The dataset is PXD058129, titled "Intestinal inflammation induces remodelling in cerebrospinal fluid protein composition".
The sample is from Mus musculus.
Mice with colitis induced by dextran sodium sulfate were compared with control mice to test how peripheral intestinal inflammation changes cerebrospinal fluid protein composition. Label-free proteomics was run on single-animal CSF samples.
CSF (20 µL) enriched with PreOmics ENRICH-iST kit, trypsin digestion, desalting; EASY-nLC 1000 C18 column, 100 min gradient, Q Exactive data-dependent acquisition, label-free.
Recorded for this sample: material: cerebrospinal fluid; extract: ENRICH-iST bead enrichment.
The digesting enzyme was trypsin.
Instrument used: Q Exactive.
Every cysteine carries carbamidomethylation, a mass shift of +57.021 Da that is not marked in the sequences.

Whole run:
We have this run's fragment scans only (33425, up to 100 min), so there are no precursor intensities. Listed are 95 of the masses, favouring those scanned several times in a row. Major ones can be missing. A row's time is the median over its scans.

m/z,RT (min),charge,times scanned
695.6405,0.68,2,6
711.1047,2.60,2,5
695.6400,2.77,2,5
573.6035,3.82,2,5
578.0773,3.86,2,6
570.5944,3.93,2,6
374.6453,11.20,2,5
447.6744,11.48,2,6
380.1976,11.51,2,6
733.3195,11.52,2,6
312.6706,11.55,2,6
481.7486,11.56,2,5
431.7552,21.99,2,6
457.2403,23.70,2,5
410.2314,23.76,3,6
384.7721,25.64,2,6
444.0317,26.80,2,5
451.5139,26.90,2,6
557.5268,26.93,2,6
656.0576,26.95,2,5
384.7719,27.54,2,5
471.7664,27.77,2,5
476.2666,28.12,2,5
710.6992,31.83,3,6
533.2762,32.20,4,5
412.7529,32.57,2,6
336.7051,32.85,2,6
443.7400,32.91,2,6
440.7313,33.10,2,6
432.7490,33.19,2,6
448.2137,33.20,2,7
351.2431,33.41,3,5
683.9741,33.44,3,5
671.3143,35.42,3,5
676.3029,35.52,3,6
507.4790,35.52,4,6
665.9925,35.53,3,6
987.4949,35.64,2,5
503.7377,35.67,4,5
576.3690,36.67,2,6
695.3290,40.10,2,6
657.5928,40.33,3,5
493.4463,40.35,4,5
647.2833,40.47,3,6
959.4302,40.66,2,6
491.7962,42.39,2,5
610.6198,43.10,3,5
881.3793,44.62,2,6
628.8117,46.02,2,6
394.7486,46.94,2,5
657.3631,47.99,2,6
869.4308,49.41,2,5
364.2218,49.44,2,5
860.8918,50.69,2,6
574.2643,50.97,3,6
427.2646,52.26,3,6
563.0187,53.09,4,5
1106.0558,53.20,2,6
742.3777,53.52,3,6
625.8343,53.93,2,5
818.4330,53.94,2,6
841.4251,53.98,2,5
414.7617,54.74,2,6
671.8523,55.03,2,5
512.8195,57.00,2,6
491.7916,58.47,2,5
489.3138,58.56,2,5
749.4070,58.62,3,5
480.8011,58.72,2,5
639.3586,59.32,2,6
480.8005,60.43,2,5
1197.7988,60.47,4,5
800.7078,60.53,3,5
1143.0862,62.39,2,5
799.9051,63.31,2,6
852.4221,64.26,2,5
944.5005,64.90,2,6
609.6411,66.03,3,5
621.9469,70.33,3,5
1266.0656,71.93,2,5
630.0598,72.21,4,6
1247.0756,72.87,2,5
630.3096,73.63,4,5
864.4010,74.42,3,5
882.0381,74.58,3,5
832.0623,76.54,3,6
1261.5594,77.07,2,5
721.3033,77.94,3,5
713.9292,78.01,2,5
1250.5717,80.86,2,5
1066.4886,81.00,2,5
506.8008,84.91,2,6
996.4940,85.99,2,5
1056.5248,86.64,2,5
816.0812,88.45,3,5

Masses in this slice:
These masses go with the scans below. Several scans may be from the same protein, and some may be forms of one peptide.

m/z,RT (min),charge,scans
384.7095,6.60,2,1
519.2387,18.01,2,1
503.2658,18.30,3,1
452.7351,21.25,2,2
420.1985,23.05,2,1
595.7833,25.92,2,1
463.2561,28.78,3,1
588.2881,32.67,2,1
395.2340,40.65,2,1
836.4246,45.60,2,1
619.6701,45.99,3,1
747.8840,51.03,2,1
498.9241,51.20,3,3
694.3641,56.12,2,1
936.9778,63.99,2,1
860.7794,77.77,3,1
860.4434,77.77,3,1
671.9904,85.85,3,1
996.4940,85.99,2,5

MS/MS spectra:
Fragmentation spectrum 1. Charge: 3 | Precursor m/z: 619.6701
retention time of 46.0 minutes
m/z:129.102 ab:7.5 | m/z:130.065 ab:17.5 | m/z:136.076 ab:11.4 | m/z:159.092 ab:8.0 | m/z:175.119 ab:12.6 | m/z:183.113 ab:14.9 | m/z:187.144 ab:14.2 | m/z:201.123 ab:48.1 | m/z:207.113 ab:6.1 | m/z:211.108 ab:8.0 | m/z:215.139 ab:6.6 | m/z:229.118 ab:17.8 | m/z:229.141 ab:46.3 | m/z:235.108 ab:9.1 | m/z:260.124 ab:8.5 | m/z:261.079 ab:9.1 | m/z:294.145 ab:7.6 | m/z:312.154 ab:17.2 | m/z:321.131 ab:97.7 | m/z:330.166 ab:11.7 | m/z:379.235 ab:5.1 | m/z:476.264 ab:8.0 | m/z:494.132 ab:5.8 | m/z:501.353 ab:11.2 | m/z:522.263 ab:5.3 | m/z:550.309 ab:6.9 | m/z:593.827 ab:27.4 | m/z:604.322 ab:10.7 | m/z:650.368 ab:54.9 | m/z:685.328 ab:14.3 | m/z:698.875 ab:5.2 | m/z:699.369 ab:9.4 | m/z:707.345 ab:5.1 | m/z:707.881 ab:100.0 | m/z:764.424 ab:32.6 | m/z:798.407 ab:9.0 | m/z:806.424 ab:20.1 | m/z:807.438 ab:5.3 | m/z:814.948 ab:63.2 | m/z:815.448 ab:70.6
Ion assignments:
immonium Y	136.076
y1	175.119
int(TL-CO)	187.144
a2	201.123
b2-H2O	211.108
int(TL)	215.139
b2	229.118
b3-H2O	312.154
b3	330.166
y9 2+	550.309
y10 2+	593.827
y11 2+	650.368
y12-H2O 2+	698.875
y12-NH3 2+	699.369
y12 2+	707.881
y13 2+	764.424
y14 2+	814.948
y14 2+ 13C	815.448
Peptide call: EVTLDLSQYHAVAVRR (prob. 0.90)
Source protein: Sulfhydryl oxidase 1 (Qsox1, Q8BND5)

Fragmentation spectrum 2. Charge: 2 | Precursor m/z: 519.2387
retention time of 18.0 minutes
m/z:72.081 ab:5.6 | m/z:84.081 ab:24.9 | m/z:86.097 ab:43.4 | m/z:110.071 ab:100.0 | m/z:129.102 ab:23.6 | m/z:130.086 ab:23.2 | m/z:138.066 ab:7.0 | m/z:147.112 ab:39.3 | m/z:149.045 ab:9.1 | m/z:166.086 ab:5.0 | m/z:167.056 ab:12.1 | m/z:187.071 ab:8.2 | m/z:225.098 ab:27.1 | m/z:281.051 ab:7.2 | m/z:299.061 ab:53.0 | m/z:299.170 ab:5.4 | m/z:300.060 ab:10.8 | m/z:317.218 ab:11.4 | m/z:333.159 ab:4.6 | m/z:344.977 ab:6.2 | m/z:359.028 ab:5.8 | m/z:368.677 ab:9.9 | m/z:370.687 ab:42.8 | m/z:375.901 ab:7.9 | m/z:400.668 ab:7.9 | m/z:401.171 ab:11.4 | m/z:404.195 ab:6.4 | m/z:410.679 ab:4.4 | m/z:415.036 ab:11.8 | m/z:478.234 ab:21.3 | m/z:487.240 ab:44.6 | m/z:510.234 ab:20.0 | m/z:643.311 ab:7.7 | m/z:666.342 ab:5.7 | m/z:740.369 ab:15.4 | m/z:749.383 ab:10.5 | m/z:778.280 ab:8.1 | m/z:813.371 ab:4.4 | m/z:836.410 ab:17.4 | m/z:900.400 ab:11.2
Ion assignments:
immonium K-NH3	84.081
immonium L/I	86.097
immonium H	110.071
y1-H2O	129.102
y1-NH3	130.086
y1	147.112
int(EG)	187.071
b2	225.098
y3	317.218
parent-CH4SO 2+	487.240
parent-H2O 2+	510.234
y6	666.342
y7-CH4SO	749.383
b7	778.280
y7	813.371
y8-CH4SO	836.410
y8	900.400
Peptide call: HSM[Oxidation]GYEGLK (prob. 0.99)
Source protein: Neuroserpin (Serpini1, O35684)

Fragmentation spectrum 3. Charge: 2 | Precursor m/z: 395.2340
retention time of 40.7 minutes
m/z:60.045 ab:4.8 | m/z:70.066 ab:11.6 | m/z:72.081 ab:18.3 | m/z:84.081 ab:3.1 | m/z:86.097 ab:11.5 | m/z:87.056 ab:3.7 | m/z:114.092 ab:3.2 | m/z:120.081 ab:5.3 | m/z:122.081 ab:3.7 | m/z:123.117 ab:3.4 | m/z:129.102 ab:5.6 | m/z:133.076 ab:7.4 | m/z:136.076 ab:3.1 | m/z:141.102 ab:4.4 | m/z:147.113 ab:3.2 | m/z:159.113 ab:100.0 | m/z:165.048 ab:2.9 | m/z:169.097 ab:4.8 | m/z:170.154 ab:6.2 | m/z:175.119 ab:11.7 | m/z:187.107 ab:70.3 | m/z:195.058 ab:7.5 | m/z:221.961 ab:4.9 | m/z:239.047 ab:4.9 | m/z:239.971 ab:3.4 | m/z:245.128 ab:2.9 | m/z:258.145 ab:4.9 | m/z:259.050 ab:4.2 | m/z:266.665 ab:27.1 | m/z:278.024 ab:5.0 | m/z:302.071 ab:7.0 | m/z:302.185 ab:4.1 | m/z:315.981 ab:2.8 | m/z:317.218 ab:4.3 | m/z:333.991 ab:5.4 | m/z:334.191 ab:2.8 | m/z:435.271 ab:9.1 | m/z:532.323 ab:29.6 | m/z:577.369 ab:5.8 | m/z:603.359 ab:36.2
Ion assignments:
a1	60.045
immonium P	70.066
immonium V	72.081
immonium L/I	86.097
immonium F	120.081
a2	159.113
b2-H2O	169.097
y1	175.119
b2	187.107
int(PF)	245.128
b3	258.145
y4 2+	266.665
y5 2+	302.185
y3	435.271
y4	532.323
y5	603.359
Peptide call: SVAPFLR (prob. 0.85)
Source protein: Chitinase-3-like protein 1 (Chi3l1, Q61362)

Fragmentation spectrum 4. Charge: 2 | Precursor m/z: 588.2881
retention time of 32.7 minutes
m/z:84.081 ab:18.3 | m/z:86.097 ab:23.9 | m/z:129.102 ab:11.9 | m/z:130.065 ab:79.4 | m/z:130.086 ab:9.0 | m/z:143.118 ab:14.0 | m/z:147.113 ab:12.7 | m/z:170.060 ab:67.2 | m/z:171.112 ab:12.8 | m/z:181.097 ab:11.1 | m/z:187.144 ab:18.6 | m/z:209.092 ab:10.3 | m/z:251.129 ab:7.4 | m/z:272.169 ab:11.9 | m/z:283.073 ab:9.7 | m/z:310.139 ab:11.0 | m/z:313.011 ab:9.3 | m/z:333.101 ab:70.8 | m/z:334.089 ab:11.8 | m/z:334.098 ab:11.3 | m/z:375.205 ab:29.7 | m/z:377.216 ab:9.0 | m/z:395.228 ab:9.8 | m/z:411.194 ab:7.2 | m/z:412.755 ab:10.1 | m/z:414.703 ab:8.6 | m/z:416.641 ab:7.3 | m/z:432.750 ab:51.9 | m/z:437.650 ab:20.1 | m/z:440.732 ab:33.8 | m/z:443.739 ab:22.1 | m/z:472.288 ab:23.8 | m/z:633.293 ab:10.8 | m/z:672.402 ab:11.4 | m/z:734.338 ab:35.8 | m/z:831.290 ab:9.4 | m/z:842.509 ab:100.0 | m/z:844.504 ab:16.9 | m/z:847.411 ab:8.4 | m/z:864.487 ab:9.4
Ion assignments:
immonium K-NH3	84.081
immonium L/I	86.097
y1-H2O	129.102
y1-NH3	130.086
y1	147.113
b2-H2O	209.092
b3-H2O	310.139
y3	375.205
y5	633.293
y6	734.338
Peptide call: EPTLTEEPMK with an M+1 precursor (prob. 0.99)
Source protein: Cadherin-2 (Cdh2, P15116)

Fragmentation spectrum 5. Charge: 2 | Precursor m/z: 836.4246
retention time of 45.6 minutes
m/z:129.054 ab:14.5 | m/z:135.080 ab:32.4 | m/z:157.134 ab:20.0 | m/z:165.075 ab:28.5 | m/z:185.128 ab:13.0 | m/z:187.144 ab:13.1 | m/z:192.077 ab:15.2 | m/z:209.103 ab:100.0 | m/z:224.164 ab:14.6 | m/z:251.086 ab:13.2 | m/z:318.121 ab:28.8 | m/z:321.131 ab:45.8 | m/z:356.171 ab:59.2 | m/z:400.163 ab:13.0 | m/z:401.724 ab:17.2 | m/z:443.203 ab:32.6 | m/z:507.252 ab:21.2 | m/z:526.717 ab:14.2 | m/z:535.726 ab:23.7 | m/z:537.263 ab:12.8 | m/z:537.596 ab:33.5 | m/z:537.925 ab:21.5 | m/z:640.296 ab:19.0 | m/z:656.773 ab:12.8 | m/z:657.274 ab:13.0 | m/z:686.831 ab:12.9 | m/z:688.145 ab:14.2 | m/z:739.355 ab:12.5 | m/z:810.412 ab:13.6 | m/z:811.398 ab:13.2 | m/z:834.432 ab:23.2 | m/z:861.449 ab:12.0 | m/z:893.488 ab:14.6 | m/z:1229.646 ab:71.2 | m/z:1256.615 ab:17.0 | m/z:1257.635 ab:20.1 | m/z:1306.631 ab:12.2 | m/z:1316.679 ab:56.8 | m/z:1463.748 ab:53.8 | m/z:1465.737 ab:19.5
Ion assignments:
b2	209.103
b3	356.171
b4	443.203
y5	507.252
y8	834.432
y12	1229.646
y13	1316.679
y14	1463.748
Peptide call: AHFSPANIVIDSSASR (prob. 0.90)
Source protein: Sulfhydryl oxidase 1 (Qsox1, Q8BND5)

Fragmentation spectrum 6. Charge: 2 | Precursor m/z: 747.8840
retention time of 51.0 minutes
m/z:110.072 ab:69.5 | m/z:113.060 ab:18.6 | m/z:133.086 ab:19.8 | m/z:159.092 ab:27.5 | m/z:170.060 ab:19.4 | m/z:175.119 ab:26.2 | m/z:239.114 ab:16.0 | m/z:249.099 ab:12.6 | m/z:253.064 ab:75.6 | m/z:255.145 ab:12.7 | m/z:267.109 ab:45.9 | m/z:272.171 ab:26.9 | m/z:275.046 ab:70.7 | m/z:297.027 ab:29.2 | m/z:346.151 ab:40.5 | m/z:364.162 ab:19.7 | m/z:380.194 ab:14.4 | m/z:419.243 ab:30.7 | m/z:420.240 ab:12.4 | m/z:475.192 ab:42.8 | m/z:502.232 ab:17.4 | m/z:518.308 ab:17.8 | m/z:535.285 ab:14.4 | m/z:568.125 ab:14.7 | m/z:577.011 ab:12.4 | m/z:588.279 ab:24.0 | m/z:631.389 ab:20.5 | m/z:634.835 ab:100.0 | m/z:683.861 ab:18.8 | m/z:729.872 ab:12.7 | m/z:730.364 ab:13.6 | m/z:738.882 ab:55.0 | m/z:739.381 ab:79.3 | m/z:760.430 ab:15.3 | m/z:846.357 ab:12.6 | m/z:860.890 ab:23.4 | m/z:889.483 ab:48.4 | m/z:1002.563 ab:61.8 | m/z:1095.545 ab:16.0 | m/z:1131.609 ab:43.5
Ion assignments:
immonium H	110.072
y1	175.119
int(HE-CO)	239.114
int(HE-H2O)	249.099
y2-NH3	255.145
int(HE)	267.109
y2	272.171
b3-H2O	346.151
b3	364.162
int(HEI)	380.194
y3	419.243
b4-H2O	475.192
y4	518.308
b5-H2O	588.279
y5	631.389
y10 2+	634.835
parent-H2O 2+	738.882
parent-NH3 2+	739.381
y6	760.430
b7-H2O	846.357
y7	889.483
y8	1002.563
y9	1131.609
Peptide call: EPHEIEEIVFPR (prob. 0.99)
Source protein: Cadherin-2 (Cdh2, P15116)

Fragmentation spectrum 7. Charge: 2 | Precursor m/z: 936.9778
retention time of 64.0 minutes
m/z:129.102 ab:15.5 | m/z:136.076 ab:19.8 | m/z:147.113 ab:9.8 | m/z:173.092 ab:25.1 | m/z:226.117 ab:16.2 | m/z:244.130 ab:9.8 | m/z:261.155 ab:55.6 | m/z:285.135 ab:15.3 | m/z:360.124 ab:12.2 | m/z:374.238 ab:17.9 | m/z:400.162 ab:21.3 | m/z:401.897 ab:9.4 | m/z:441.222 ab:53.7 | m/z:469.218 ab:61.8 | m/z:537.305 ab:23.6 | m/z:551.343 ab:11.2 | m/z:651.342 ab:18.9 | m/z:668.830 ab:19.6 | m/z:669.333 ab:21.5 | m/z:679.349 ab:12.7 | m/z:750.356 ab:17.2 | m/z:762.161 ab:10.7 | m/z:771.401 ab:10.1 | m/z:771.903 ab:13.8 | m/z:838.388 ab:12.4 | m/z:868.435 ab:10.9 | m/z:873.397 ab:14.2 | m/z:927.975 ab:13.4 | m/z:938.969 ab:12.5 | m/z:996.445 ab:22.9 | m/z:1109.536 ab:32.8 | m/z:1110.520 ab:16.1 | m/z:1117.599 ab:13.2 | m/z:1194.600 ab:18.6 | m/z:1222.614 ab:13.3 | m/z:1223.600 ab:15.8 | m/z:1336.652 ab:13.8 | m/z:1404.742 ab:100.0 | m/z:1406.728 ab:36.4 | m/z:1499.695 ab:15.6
Ion assignments:
y1-H2O	129.102
immonium Y	136.076
y1	147.113
y2-NH3	244.130
y2	261.155
int(FH)	285.135
y3	374.238
a4	441.222
b4	469.218
y4	537.305
y5	651.342
b12 2+	668.830
b12 2+ 13C	669.333
b6	679.349
b13 2+	750.356
y13 2+	771.401
y13 2+ 13C	771.903
parent-H2O 2+	927.975
b9	996.445
b10	1109.536
y10	1194.600
b11	1222.614
b12	1336.652
y12	1404.742
b13	1499.695
Peptide call: PSFHPLSDDLINYINK (prob. 0.99)
Source protein: Cathepsin B (Ctsb, P10605)

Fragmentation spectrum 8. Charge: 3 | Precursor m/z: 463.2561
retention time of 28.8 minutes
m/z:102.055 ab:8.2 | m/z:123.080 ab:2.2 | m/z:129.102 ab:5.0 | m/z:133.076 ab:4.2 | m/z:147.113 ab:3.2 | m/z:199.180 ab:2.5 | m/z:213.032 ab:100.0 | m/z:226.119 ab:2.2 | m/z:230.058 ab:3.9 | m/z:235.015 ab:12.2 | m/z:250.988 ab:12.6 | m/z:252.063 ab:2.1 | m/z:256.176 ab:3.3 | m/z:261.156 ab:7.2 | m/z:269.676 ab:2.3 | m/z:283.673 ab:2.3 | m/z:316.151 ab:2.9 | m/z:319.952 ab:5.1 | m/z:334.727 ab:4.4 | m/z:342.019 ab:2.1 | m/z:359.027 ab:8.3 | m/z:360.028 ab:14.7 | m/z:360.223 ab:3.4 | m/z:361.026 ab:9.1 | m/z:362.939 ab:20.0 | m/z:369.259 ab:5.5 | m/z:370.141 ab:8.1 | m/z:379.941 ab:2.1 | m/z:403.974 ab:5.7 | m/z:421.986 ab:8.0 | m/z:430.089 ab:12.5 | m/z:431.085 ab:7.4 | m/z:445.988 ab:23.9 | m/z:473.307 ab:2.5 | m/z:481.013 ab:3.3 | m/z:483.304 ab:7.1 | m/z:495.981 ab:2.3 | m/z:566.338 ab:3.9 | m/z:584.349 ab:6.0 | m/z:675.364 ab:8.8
Ion assignments:
immonium E	102.055
y1-H2O	129.102
y1	147.113
b2	256.176
y2	261.156
b5-H2O 2+	283.673
y3	360.223
b3	369.259
y4	473.307
b4	483.304
b5-H2O	566.338
b5	584.349
y6	675.364
Peptide call: RVLNTESDLVNK (prob. 0.99)
Source protein: Sulfhydryl oxidase 1 (Qsox1, Q8BND5)

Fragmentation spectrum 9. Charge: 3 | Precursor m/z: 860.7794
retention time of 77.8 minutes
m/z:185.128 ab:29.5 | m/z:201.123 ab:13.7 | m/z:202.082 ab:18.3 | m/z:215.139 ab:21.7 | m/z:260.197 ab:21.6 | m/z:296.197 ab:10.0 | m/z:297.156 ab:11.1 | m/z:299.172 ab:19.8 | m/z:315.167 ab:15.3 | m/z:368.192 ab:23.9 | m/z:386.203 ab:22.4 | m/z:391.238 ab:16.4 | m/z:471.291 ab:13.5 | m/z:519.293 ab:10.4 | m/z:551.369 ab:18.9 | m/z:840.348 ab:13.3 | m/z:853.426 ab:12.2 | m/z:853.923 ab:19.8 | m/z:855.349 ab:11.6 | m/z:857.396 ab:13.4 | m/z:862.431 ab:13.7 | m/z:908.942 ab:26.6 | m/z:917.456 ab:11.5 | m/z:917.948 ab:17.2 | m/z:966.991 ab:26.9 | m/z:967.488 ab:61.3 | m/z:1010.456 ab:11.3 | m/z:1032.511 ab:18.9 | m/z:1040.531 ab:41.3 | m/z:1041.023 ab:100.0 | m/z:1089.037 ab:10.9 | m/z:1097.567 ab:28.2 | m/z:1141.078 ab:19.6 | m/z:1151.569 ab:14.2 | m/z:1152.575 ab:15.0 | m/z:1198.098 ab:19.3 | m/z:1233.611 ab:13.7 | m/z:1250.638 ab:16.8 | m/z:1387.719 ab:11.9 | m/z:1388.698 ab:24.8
Ion assignments:
b2	185.128
int(SL)	201.123
int(NS)	202.082
y2	260.197
int(NSL-H2O)	297.156
b3	299.172
int(NSL)	315.167
b4-H2O	368.192
b4	386.203
y3	391.238
y4	519.293
y14 2+	853.923
y15-H2O 2+	908.942
y15 2+	917.948
y16 2+	967.488
y17-NH3 2+	1032.511
y17 2+	1041.023
y18-NH3 2+	1089.037
y18 2+	1097.567
y19 2+	1141.078
y9	1151.569
y9 13C	1152.575
y20 2+	1198.098
y21 2+	1233.611
y10	1250.638
y11	1387.719
Peptide call: LANSLFVQN[Deamidated]GFHVNEEFLQMLK with an M+1 precursor (prob. 0.50) or LANSLFVQNGFHVNEEFLQMLK with an M+2 precursor (prob. 0.30) or LANSLFVQ[Deamidated]NGFHVNEEFLQMLK with an M+1 precursor (prob. 0.05)
Source protein: Neuroserpin (Serpini1, O35684)

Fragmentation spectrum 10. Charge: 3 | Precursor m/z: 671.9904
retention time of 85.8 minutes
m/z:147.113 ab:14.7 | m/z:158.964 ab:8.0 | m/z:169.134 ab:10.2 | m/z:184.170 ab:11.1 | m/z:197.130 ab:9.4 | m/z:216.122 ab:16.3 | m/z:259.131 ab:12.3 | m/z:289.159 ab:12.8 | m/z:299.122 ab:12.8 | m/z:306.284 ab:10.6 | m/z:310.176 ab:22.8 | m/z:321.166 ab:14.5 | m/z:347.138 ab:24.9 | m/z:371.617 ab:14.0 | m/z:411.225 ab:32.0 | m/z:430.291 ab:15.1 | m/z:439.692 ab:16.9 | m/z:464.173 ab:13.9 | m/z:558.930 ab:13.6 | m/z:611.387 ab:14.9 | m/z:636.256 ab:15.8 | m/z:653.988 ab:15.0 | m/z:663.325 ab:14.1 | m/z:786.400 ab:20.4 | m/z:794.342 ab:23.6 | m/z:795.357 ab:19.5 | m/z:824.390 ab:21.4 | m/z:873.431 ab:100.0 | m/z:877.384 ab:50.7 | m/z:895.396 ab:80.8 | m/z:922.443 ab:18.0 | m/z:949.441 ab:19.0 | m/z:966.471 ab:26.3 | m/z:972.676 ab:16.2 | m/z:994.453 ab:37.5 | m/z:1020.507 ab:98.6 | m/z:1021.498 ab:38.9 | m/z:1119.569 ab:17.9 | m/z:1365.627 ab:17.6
Ion assignments:
y1	147.113
int(PV-CO)	169.134
int(PV)	197.130
y2	310.176
y3	411.225
y6	786.400
b8	794.342
y7	873.431
b9-H2O	877.384
b9	895.396
b10	994.453
y8	1020.507
y9	1119.569
Peptide call: NGPVEGAFTVFSDFLTYK with a sodium ion in place of a proton (+21.982 Da); the site is not settled (prob. 0.40)
Source protein: Cathepsin B (Ctsb, P10605), if the peptide is right

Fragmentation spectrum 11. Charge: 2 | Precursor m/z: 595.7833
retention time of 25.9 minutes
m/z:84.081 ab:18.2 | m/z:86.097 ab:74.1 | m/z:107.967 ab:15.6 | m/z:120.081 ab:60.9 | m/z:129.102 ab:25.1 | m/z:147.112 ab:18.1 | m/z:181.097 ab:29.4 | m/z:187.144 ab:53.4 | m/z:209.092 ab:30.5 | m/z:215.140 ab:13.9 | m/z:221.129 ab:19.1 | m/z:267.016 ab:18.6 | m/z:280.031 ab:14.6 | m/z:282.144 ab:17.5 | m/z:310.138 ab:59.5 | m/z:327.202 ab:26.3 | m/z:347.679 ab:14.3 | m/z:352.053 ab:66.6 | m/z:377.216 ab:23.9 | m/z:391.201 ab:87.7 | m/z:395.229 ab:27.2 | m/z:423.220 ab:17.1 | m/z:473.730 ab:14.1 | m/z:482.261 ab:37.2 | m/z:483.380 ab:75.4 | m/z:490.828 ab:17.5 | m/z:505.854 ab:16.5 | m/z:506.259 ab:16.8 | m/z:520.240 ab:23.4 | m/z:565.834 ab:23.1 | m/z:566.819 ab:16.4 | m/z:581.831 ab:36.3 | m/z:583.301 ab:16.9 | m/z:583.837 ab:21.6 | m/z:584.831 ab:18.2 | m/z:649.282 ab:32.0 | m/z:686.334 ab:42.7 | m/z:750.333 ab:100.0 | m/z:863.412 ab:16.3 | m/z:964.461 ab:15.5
Ion assignments:
immonium K-NH3	84.081
immonium L/I	86.097
y1-H2O	129.102
y1	147.112
b2-H2O	209.092
b3-H2O	310.138
y3-CH4SO	327.202
y3	391.201
b4-H2O	423.220
y8-H2O 2+	473.730
y4	520.240
y5	649.282
y6-CH4SO	686.334
y6	750.333
y7	863.412
y8	964.461
Peptide call: EPTLTEEPM[Oxidation]K (prob. 0.99)
Source protein: Cadherin-2 (Cdh2, P15116)

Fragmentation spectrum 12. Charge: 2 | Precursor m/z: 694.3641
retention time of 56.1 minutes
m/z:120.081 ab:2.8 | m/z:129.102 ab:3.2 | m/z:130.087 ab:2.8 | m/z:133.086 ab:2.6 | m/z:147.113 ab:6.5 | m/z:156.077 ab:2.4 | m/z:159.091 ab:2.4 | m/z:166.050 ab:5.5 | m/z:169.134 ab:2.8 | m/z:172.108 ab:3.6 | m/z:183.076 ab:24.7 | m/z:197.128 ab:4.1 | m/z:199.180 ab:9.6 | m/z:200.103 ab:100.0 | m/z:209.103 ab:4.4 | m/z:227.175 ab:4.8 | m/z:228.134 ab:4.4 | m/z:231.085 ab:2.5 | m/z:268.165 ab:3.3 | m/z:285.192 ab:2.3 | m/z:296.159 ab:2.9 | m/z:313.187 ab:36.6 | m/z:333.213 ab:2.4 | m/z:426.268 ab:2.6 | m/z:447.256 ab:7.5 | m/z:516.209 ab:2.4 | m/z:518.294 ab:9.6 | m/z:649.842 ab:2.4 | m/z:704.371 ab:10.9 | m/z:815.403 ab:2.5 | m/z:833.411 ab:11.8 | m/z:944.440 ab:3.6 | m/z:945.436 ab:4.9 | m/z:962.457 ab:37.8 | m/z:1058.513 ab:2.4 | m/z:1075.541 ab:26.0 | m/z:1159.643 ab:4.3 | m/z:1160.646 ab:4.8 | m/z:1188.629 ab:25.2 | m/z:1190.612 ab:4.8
Ion assignments:
y1-H2O	129.102
y1-NH3	130.087
y1	147.113
immonium W	159.091
a2	172.108
b2-NH3	183.076
int(LI-CO)	199.180
b2	200.103
int(LI)	227.175
a3	285.192
b3-NH3	296.159
b3	313.187
y3	333.213
b4	426.268
y4	447.256
int(EEWA)	516.209
y5	518.294
y11-H2O 2+	649.842
y6	704.371
y7-H2O	815.403
y7	833.411
y8-H2O	944.440
y8-NH3	945.436
y8	962.457
y9-NH3	1058.513
y9	1075.541
y10	1188.629
Peptide call: AQLIEEWANSVK (prob. 0.99)
Source protein: Neuroserpin (Serpini1, O35684)

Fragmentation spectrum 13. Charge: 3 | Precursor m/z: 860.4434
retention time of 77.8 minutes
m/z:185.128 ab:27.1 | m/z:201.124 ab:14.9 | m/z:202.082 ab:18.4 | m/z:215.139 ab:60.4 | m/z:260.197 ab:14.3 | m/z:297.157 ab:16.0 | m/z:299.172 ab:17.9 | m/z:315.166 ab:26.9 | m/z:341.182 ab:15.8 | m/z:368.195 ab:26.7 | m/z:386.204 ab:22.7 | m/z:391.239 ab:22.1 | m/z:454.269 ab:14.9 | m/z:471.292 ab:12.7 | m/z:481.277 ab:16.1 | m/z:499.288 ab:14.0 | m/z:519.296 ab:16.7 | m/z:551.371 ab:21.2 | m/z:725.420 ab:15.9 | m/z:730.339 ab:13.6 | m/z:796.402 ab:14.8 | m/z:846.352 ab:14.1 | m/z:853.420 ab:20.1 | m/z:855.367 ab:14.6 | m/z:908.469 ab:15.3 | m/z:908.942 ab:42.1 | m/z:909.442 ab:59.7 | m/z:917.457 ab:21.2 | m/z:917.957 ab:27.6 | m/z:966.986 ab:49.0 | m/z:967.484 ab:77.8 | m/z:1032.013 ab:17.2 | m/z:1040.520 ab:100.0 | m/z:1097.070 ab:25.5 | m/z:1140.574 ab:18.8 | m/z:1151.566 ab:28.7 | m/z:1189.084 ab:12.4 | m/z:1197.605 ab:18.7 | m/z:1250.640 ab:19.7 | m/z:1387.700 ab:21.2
Ion assignments:
b2	185.128
int(SL)	201.124
int(NS)	202.082
y2	260.197
int(NSL-H2O)	297.157
b3	299.172
int(NSL)	315.166
b4-H2O	368.195
b4	386.204
y3	391.239
a5	471.292
b5-H2O	481.277
b5	499.288
y4	519.296
y13 2+	796.402
y14 2+	853.420
y15-NH3 2+	908.942
y15-NH3 2+ 13C	909.442
y15 2+	917.457
y15 2+ 13C	917.957
y16 2+	966.986
y16 2+ 13C	967.484
y17-NH3 2+	1032.013
y17 2+	1040.520
y18 2+	1097.070
y19 2+	1140.574
y9	1151.566
y20-NH3 2+	1189.084
y20 2+	1197.605
y10	1250.640
y11	1387.700
Peptide call: LANSLFVQNGFHVNEEFLQMLK with an M+1 precursor (prob. 0.99)
Source protein: Neuroserpin (Serpini1, O35684)

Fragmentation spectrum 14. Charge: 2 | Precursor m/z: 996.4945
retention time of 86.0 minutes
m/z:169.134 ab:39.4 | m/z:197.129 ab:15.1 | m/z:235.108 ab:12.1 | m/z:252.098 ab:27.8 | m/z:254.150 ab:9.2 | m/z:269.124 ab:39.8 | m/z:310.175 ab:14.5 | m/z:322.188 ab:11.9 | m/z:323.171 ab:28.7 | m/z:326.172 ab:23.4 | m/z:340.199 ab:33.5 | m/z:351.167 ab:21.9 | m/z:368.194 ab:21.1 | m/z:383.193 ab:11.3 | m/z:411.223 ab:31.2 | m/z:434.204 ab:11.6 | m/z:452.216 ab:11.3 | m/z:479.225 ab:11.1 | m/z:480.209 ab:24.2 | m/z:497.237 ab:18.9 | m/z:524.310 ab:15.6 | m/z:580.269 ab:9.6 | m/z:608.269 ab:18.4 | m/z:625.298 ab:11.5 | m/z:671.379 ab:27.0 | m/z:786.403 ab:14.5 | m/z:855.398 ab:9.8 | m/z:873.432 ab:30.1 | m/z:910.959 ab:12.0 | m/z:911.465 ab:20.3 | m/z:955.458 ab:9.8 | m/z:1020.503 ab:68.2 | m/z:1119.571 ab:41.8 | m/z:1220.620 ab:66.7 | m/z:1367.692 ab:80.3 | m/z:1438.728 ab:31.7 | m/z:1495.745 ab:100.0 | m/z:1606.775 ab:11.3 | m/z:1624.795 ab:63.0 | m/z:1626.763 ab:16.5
Ion assignments:
int(PV-CO)	169.134
int(PV)	197.129
int(FS)	235.108
b3-NH3	252.098
int(GPV)	254.150
b3	269.124
y2	310.175
int(PVE)	326.172
a4	340.199
b4-NH3	351.167
b4	368.194
int(GPVE)	383.193
y3	411.223
b5-H2O	479.225
b5-NH3	480.209
b5	497.237
y4	524.310
b7-NH3	608.269
b7	625.298
y5	671.379
y6	786.403
b9-H2O	855.398
y7	873.432
y16 2+	910.959
y16 2+ 13C	911.465
b10-NH3	955.458
y8	1020.503
y9	1119.571
y10	1220.620
y11	1367.692
y12	1438.728
y13	1495.745
y14-H2O	1606.775
y14	1624.795
Peptide call: NGPVEGAFTVFSDFLTYK (prob. 0.99)
Source protein: Cathepsin B (Ctsb, P10605)

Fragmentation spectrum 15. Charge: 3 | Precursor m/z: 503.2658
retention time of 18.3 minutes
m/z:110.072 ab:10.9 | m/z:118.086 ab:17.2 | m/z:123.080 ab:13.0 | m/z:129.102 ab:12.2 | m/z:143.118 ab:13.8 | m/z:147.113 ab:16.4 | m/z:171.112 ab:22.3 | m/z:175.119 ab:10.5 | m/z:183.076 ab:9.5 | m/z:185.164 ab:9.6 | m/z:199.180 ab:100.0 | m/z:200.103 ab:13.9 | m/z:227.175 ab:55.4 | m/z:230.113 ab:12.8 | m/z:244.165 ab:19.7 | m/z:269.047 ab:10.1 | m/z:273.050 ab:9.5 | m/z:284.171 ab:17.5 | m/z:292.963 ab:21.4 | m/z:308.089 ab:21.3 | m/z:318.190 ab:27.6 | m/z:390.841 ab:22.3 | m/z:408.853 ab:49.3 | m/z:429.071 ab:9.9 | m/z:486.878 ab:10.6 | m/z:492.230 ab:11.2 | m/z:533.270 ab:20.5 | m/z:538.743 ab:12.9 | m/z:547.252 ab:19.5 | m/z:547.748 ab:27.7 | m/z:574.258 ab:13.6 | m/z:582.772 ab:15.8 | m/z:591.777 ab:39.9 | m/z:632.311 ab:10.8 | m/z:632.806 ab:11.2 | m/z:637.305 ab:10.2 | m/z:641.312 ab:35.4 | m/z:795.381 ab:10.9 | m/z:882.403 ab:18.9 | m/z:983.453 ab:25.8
Ion assignments:
immonium H	110.072
y1-H2O	129.102
int(VA-CO)	143.118
y1	147.113
int(VA)	171.112
a2	199.180
int(AQ)	200.103
b2	227.175
int(QT)	230.113
y2	284.171
y9 2+	492.230
y10-H2O 2+	547.252
y10-NH3 2+	547.748
y11-H2O 2+	582.772
y11 2+	591.777
y12-H2O 2+	632.311
y5	637.305
y12 2+	641.312
y7	795.381
y8	882.403
y9	983.453
Peptide call: LLVAQTSSAHSEHK (prob. 0.99)
Source protein: Cadherin-4 (Cdh4, P39038)

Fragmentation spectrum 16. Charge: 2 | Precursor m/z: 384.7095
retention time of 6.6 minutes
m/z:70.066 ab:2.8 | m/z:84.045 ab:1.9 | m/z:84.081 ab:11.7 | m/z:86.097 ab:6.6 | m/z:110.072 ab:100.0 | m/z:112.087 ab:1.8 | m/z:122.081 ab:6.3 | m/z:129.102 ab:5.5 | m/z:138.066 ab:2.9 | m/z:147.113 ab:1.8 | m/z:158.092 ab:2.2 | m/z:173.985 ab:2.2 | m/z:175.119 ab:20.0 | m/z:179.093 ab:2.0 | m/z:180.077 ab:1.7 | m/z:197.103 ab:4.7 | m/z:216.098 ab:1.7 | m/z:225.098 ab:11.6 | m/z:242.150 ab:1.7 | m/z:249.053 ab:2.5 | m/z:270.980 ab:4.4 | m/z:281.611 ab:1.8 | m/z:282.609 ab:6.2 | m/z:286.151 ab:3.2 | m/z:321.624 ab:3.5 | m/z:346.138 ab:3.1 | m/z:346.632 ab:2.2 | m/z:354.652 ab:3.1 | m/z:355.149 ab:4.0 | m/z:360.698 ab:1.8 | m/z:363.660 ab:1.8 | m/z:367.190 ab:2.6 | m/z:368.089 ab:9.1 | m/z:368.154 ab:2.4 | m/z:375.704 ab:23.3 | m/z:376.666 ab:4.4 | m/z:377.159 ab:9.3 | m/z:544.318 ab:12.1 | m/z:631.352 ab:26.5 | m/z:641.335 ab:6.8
Ion assignments:
immonium Q-NH3	84.045
immonium L/I	86.097
immonium H	110.072
immonium R-NH3	112.087
y1-NH3	158.092
y1	175.119
a2	197.103
int(SGA)	216.098
b2	225.098
int(LQ)	242.150
y2-NH3	286.151
parent-H2O 2+	375.704
y5	544.318
y6	631.352
Peptide call: HSGALQR (prob. 0.90)
Source protein: Cadherin-2 (Cdh2, P15116)

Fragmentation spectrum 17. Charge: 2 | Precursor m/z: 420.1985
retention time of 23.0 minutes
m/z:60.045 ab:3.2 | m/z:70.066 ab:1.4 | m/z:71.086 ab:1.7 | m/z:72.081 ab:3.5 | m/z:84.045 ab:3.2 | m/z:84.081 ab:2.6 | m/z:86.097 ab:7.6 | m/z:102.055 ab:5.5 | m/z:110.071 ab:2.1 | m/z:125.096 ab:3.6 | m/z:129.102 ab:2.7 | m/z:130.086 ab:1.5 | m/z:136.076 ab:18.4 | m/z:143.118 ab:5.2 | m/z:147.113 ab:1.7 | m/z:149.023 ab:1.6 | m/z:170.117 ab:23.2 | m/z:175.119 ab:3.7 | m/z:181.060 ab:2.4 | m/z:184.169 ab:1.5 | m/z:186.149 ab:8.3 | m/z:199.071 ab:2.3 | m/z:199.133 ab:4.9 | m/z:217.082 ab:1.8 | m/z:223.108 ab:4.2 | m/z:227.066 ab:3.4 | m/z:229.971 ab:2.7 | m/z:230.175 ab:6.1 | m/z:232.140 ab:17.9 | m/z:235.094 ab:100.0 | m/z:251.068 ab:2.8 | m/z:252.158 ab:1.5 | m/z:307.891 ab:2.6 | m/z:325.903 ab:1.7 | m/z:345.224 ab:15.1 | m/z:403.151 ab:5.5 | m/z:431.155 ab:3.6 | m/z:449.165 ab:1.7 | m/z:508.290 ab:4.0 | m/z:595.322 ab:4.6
Ion assignments:
immonium S	60.045
immonium E-H2O	84.045
immonium L/I	86.097
a1	102.055
immonium Y	136.076
y1	175.119
a2	217.082
b2-H2O	227.066
y2	232.140
y3	345.224
y4	508.290
y5	595.322
Peptide call: EDSYLGR (prob. 0.99)
Source protein: Sulfhydryl oxidase 1 (Qsox1, Q8BND5)

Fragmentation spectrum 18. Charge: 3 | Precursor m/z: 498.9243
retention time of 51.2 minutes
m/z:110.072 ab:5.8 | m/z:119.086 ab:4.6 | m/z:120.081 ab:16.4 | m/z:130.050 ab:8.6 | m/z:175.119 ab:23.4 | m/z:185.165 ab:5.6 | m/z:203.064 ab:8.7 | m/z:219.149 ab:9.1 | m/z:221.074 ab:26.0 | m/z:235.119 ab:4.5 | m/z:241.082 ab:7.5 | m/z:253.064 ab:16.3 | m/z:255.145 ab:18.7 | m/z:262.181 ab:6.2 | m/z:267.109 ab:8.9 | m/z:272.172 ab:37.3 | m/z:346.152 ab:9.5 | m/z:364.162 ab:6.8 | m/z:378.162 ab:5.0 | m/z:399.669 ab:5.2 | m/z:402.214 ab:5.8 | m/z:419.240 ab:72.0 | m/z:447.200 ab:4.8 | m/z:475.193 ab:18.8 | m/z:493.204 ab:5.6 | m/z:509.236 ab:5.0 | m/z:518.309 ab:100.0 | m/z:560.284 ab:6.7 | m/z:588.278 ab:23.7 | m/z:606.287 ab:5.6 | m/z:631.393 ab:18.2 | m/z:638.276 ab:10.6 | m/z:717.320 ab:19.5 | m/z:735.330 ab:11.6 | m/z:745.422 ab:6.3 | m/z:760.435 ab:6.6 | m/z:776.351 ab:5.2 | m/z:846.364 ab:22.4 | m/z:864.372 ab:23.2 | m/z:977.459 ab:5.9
The same neutral mass as scan 6, in a different charge state and at about the same time. Shared peaks include that scan's b3, y1, y2, y3, y4, y5 and y6.
Ion assignments:
immonium H	110.072
immonium F	120.081
y1	175.119
int(PH)	235.119
y2-NH3	255.145
int(HE)	267.109
y2	272.172
b3-H2O	346.152
b3	364.162
y3-NH3	402.214
y3	419.240
b4-H2O	475.193
b4	493.204
int(HEIE)	509.236
y4	518.309
b5-H2O	588.278
b5	606.287
y5	631.393
b6-H2O	717.320
b6	735.330
y6	760.435
b7-H2O	846.364
b7	864.372
b8	977.459
Peptide call: EPHEIEEIVFPR (prob. 0.99)
Source protein: Cadherin-2 (Cdh2, P15116)

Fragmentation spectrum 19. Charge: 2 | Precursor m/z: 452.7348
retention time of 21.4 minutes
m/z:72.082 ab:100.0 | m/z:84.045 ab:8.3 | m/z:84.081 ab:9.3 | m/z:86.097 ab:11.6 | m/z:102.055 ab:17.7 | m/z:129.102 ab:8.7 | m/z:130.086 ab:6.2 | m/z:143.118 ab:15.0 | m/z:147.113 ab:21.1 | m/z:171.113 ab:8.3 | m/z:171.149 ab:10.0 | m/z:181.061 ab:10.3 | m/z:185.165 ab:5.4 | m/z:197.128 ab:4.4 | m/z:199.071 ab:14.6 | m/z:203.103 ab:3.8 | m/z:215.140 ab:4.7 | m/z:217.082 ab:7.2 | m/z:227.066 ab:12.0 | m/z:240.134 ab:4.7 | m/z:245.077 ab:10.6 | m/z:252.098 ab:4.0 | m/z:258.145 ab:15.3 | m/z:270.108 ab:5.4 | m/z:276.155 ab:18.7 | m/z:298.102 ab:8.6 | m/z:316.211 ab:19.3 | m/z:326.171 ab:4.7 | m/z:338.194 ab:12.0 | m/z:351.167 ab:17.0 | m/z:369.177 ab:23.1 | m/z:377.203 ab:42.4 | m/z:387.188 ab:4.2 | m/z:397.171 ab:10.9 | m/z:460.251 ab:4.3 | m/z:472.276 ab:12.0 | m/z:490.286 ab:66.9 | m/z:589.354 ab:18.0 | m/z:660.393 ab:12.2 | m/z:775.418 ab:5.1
Ion assignments:
immonium V	72.082
immonium E-H2O	84.045
immonium K-NH3	84.081
immonium L/I	86.097
a1	102.055
y1-H2O	129.102
y1-NH3	130.086
int(AV-CO)	143.118
y1	147.113
int(AV)	171.113
int(LT-H2O)	197.128
int(LT)	215.140
a2	217.082
b2-H2O	227.066
b2	245.077
y2-H2O	258.145
y2	276.155
b3-H2O	298.102
y3	377.203
b4-H2O	397.171
y4-H2O	472.276
y4	490.286
y5	589.354
y6	660.393
y7	775.418
Peptide call: EDAVLTEK (prob. 0.99)
Source protein: Sulfhydryl oxidase 1 (Qsox1, Q8BND5)

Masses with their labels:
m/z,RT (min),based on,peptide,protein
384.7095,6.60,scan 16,HSGALQR,Cdh2
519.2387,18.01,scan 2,HSM[Oxidation]GYEGLK,Serpini1
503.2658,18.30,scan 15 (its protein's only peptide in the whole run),LLVAQTSSAHSEHK,Cdh4 (rests on one peptide)
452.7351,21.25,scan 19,EDAVLTEK,Qsox1
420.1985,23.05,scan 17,EDSYLGR,Qsox1
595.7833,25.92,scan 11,EPTLTEEPM[Oxidation]K,Cdh2
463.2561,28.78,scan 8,RVLNTESDLVNK,Qsox1
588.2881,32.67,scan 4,EPTLTEEPMK with an M+1 precursor,Cdh2
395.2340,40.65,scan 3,SVAPFLR,Chi3l1
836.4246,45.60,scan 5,AHFSPANIVIDSSASR,Qsox1
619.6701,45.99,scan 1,EVTLDLSQYHAVAVRR,Qsox1
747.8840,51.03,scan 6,EPHEIEEIVFPR,Cdh2
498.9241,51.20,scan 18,EPHEIEEIVFPR,Cdh2
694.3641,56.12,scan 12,AQLIEEWANSVK,Serpini1
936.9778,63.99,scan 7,PSFHPLSDDLINYINK,Ctsb
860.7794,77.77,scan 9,LANSLFVQN[Deamidated]GFHVNEEFLQMLK with an M+1 precursor (uncertain),Serpini1
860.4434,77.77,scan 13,LANSLFVQNGFHVNEEFLQMLK with an M+1 precursor,Serpini1
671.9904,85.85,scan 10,"NGPVEGAFTVFSDFLTYK and a sodium ion in place of a proton (+21.982 Da), position not fixed by the fragments (only a guess)","Ctsb, if the peptide is right"
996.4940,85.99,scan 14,NGPVEGAFTVFSDFLTYK,Ctsb

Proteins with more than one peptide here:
- Scans 1, 5, 8, 17 and 19: 5 peptides of Sulfhydryl oxidase 1 (Qsox1, Q8BND5). These scans cover residues 198-231, 383-390 and 537-552 of its 748 residues.
- Scans 2, 9, 12 and 13: 3 peptides of Neuroserpin (Serpini1, O35684). These scans cover residues 74-82, 108-129 and 273-284 of its 410 residues.
- Scans 4, 6, 11, 16 and 18: 3 peptides of Cadherin-2 (Cdh2, P15116). These scans cover residues 124-145 and 150-156 of its 906 residues.
- Scans 7 and 14: 2 peptides of Cathepsin B (Ctsb, P10605). These scans cover residues 21-36 and 246-263 of its 339 residues. Scan 10 may belong here too.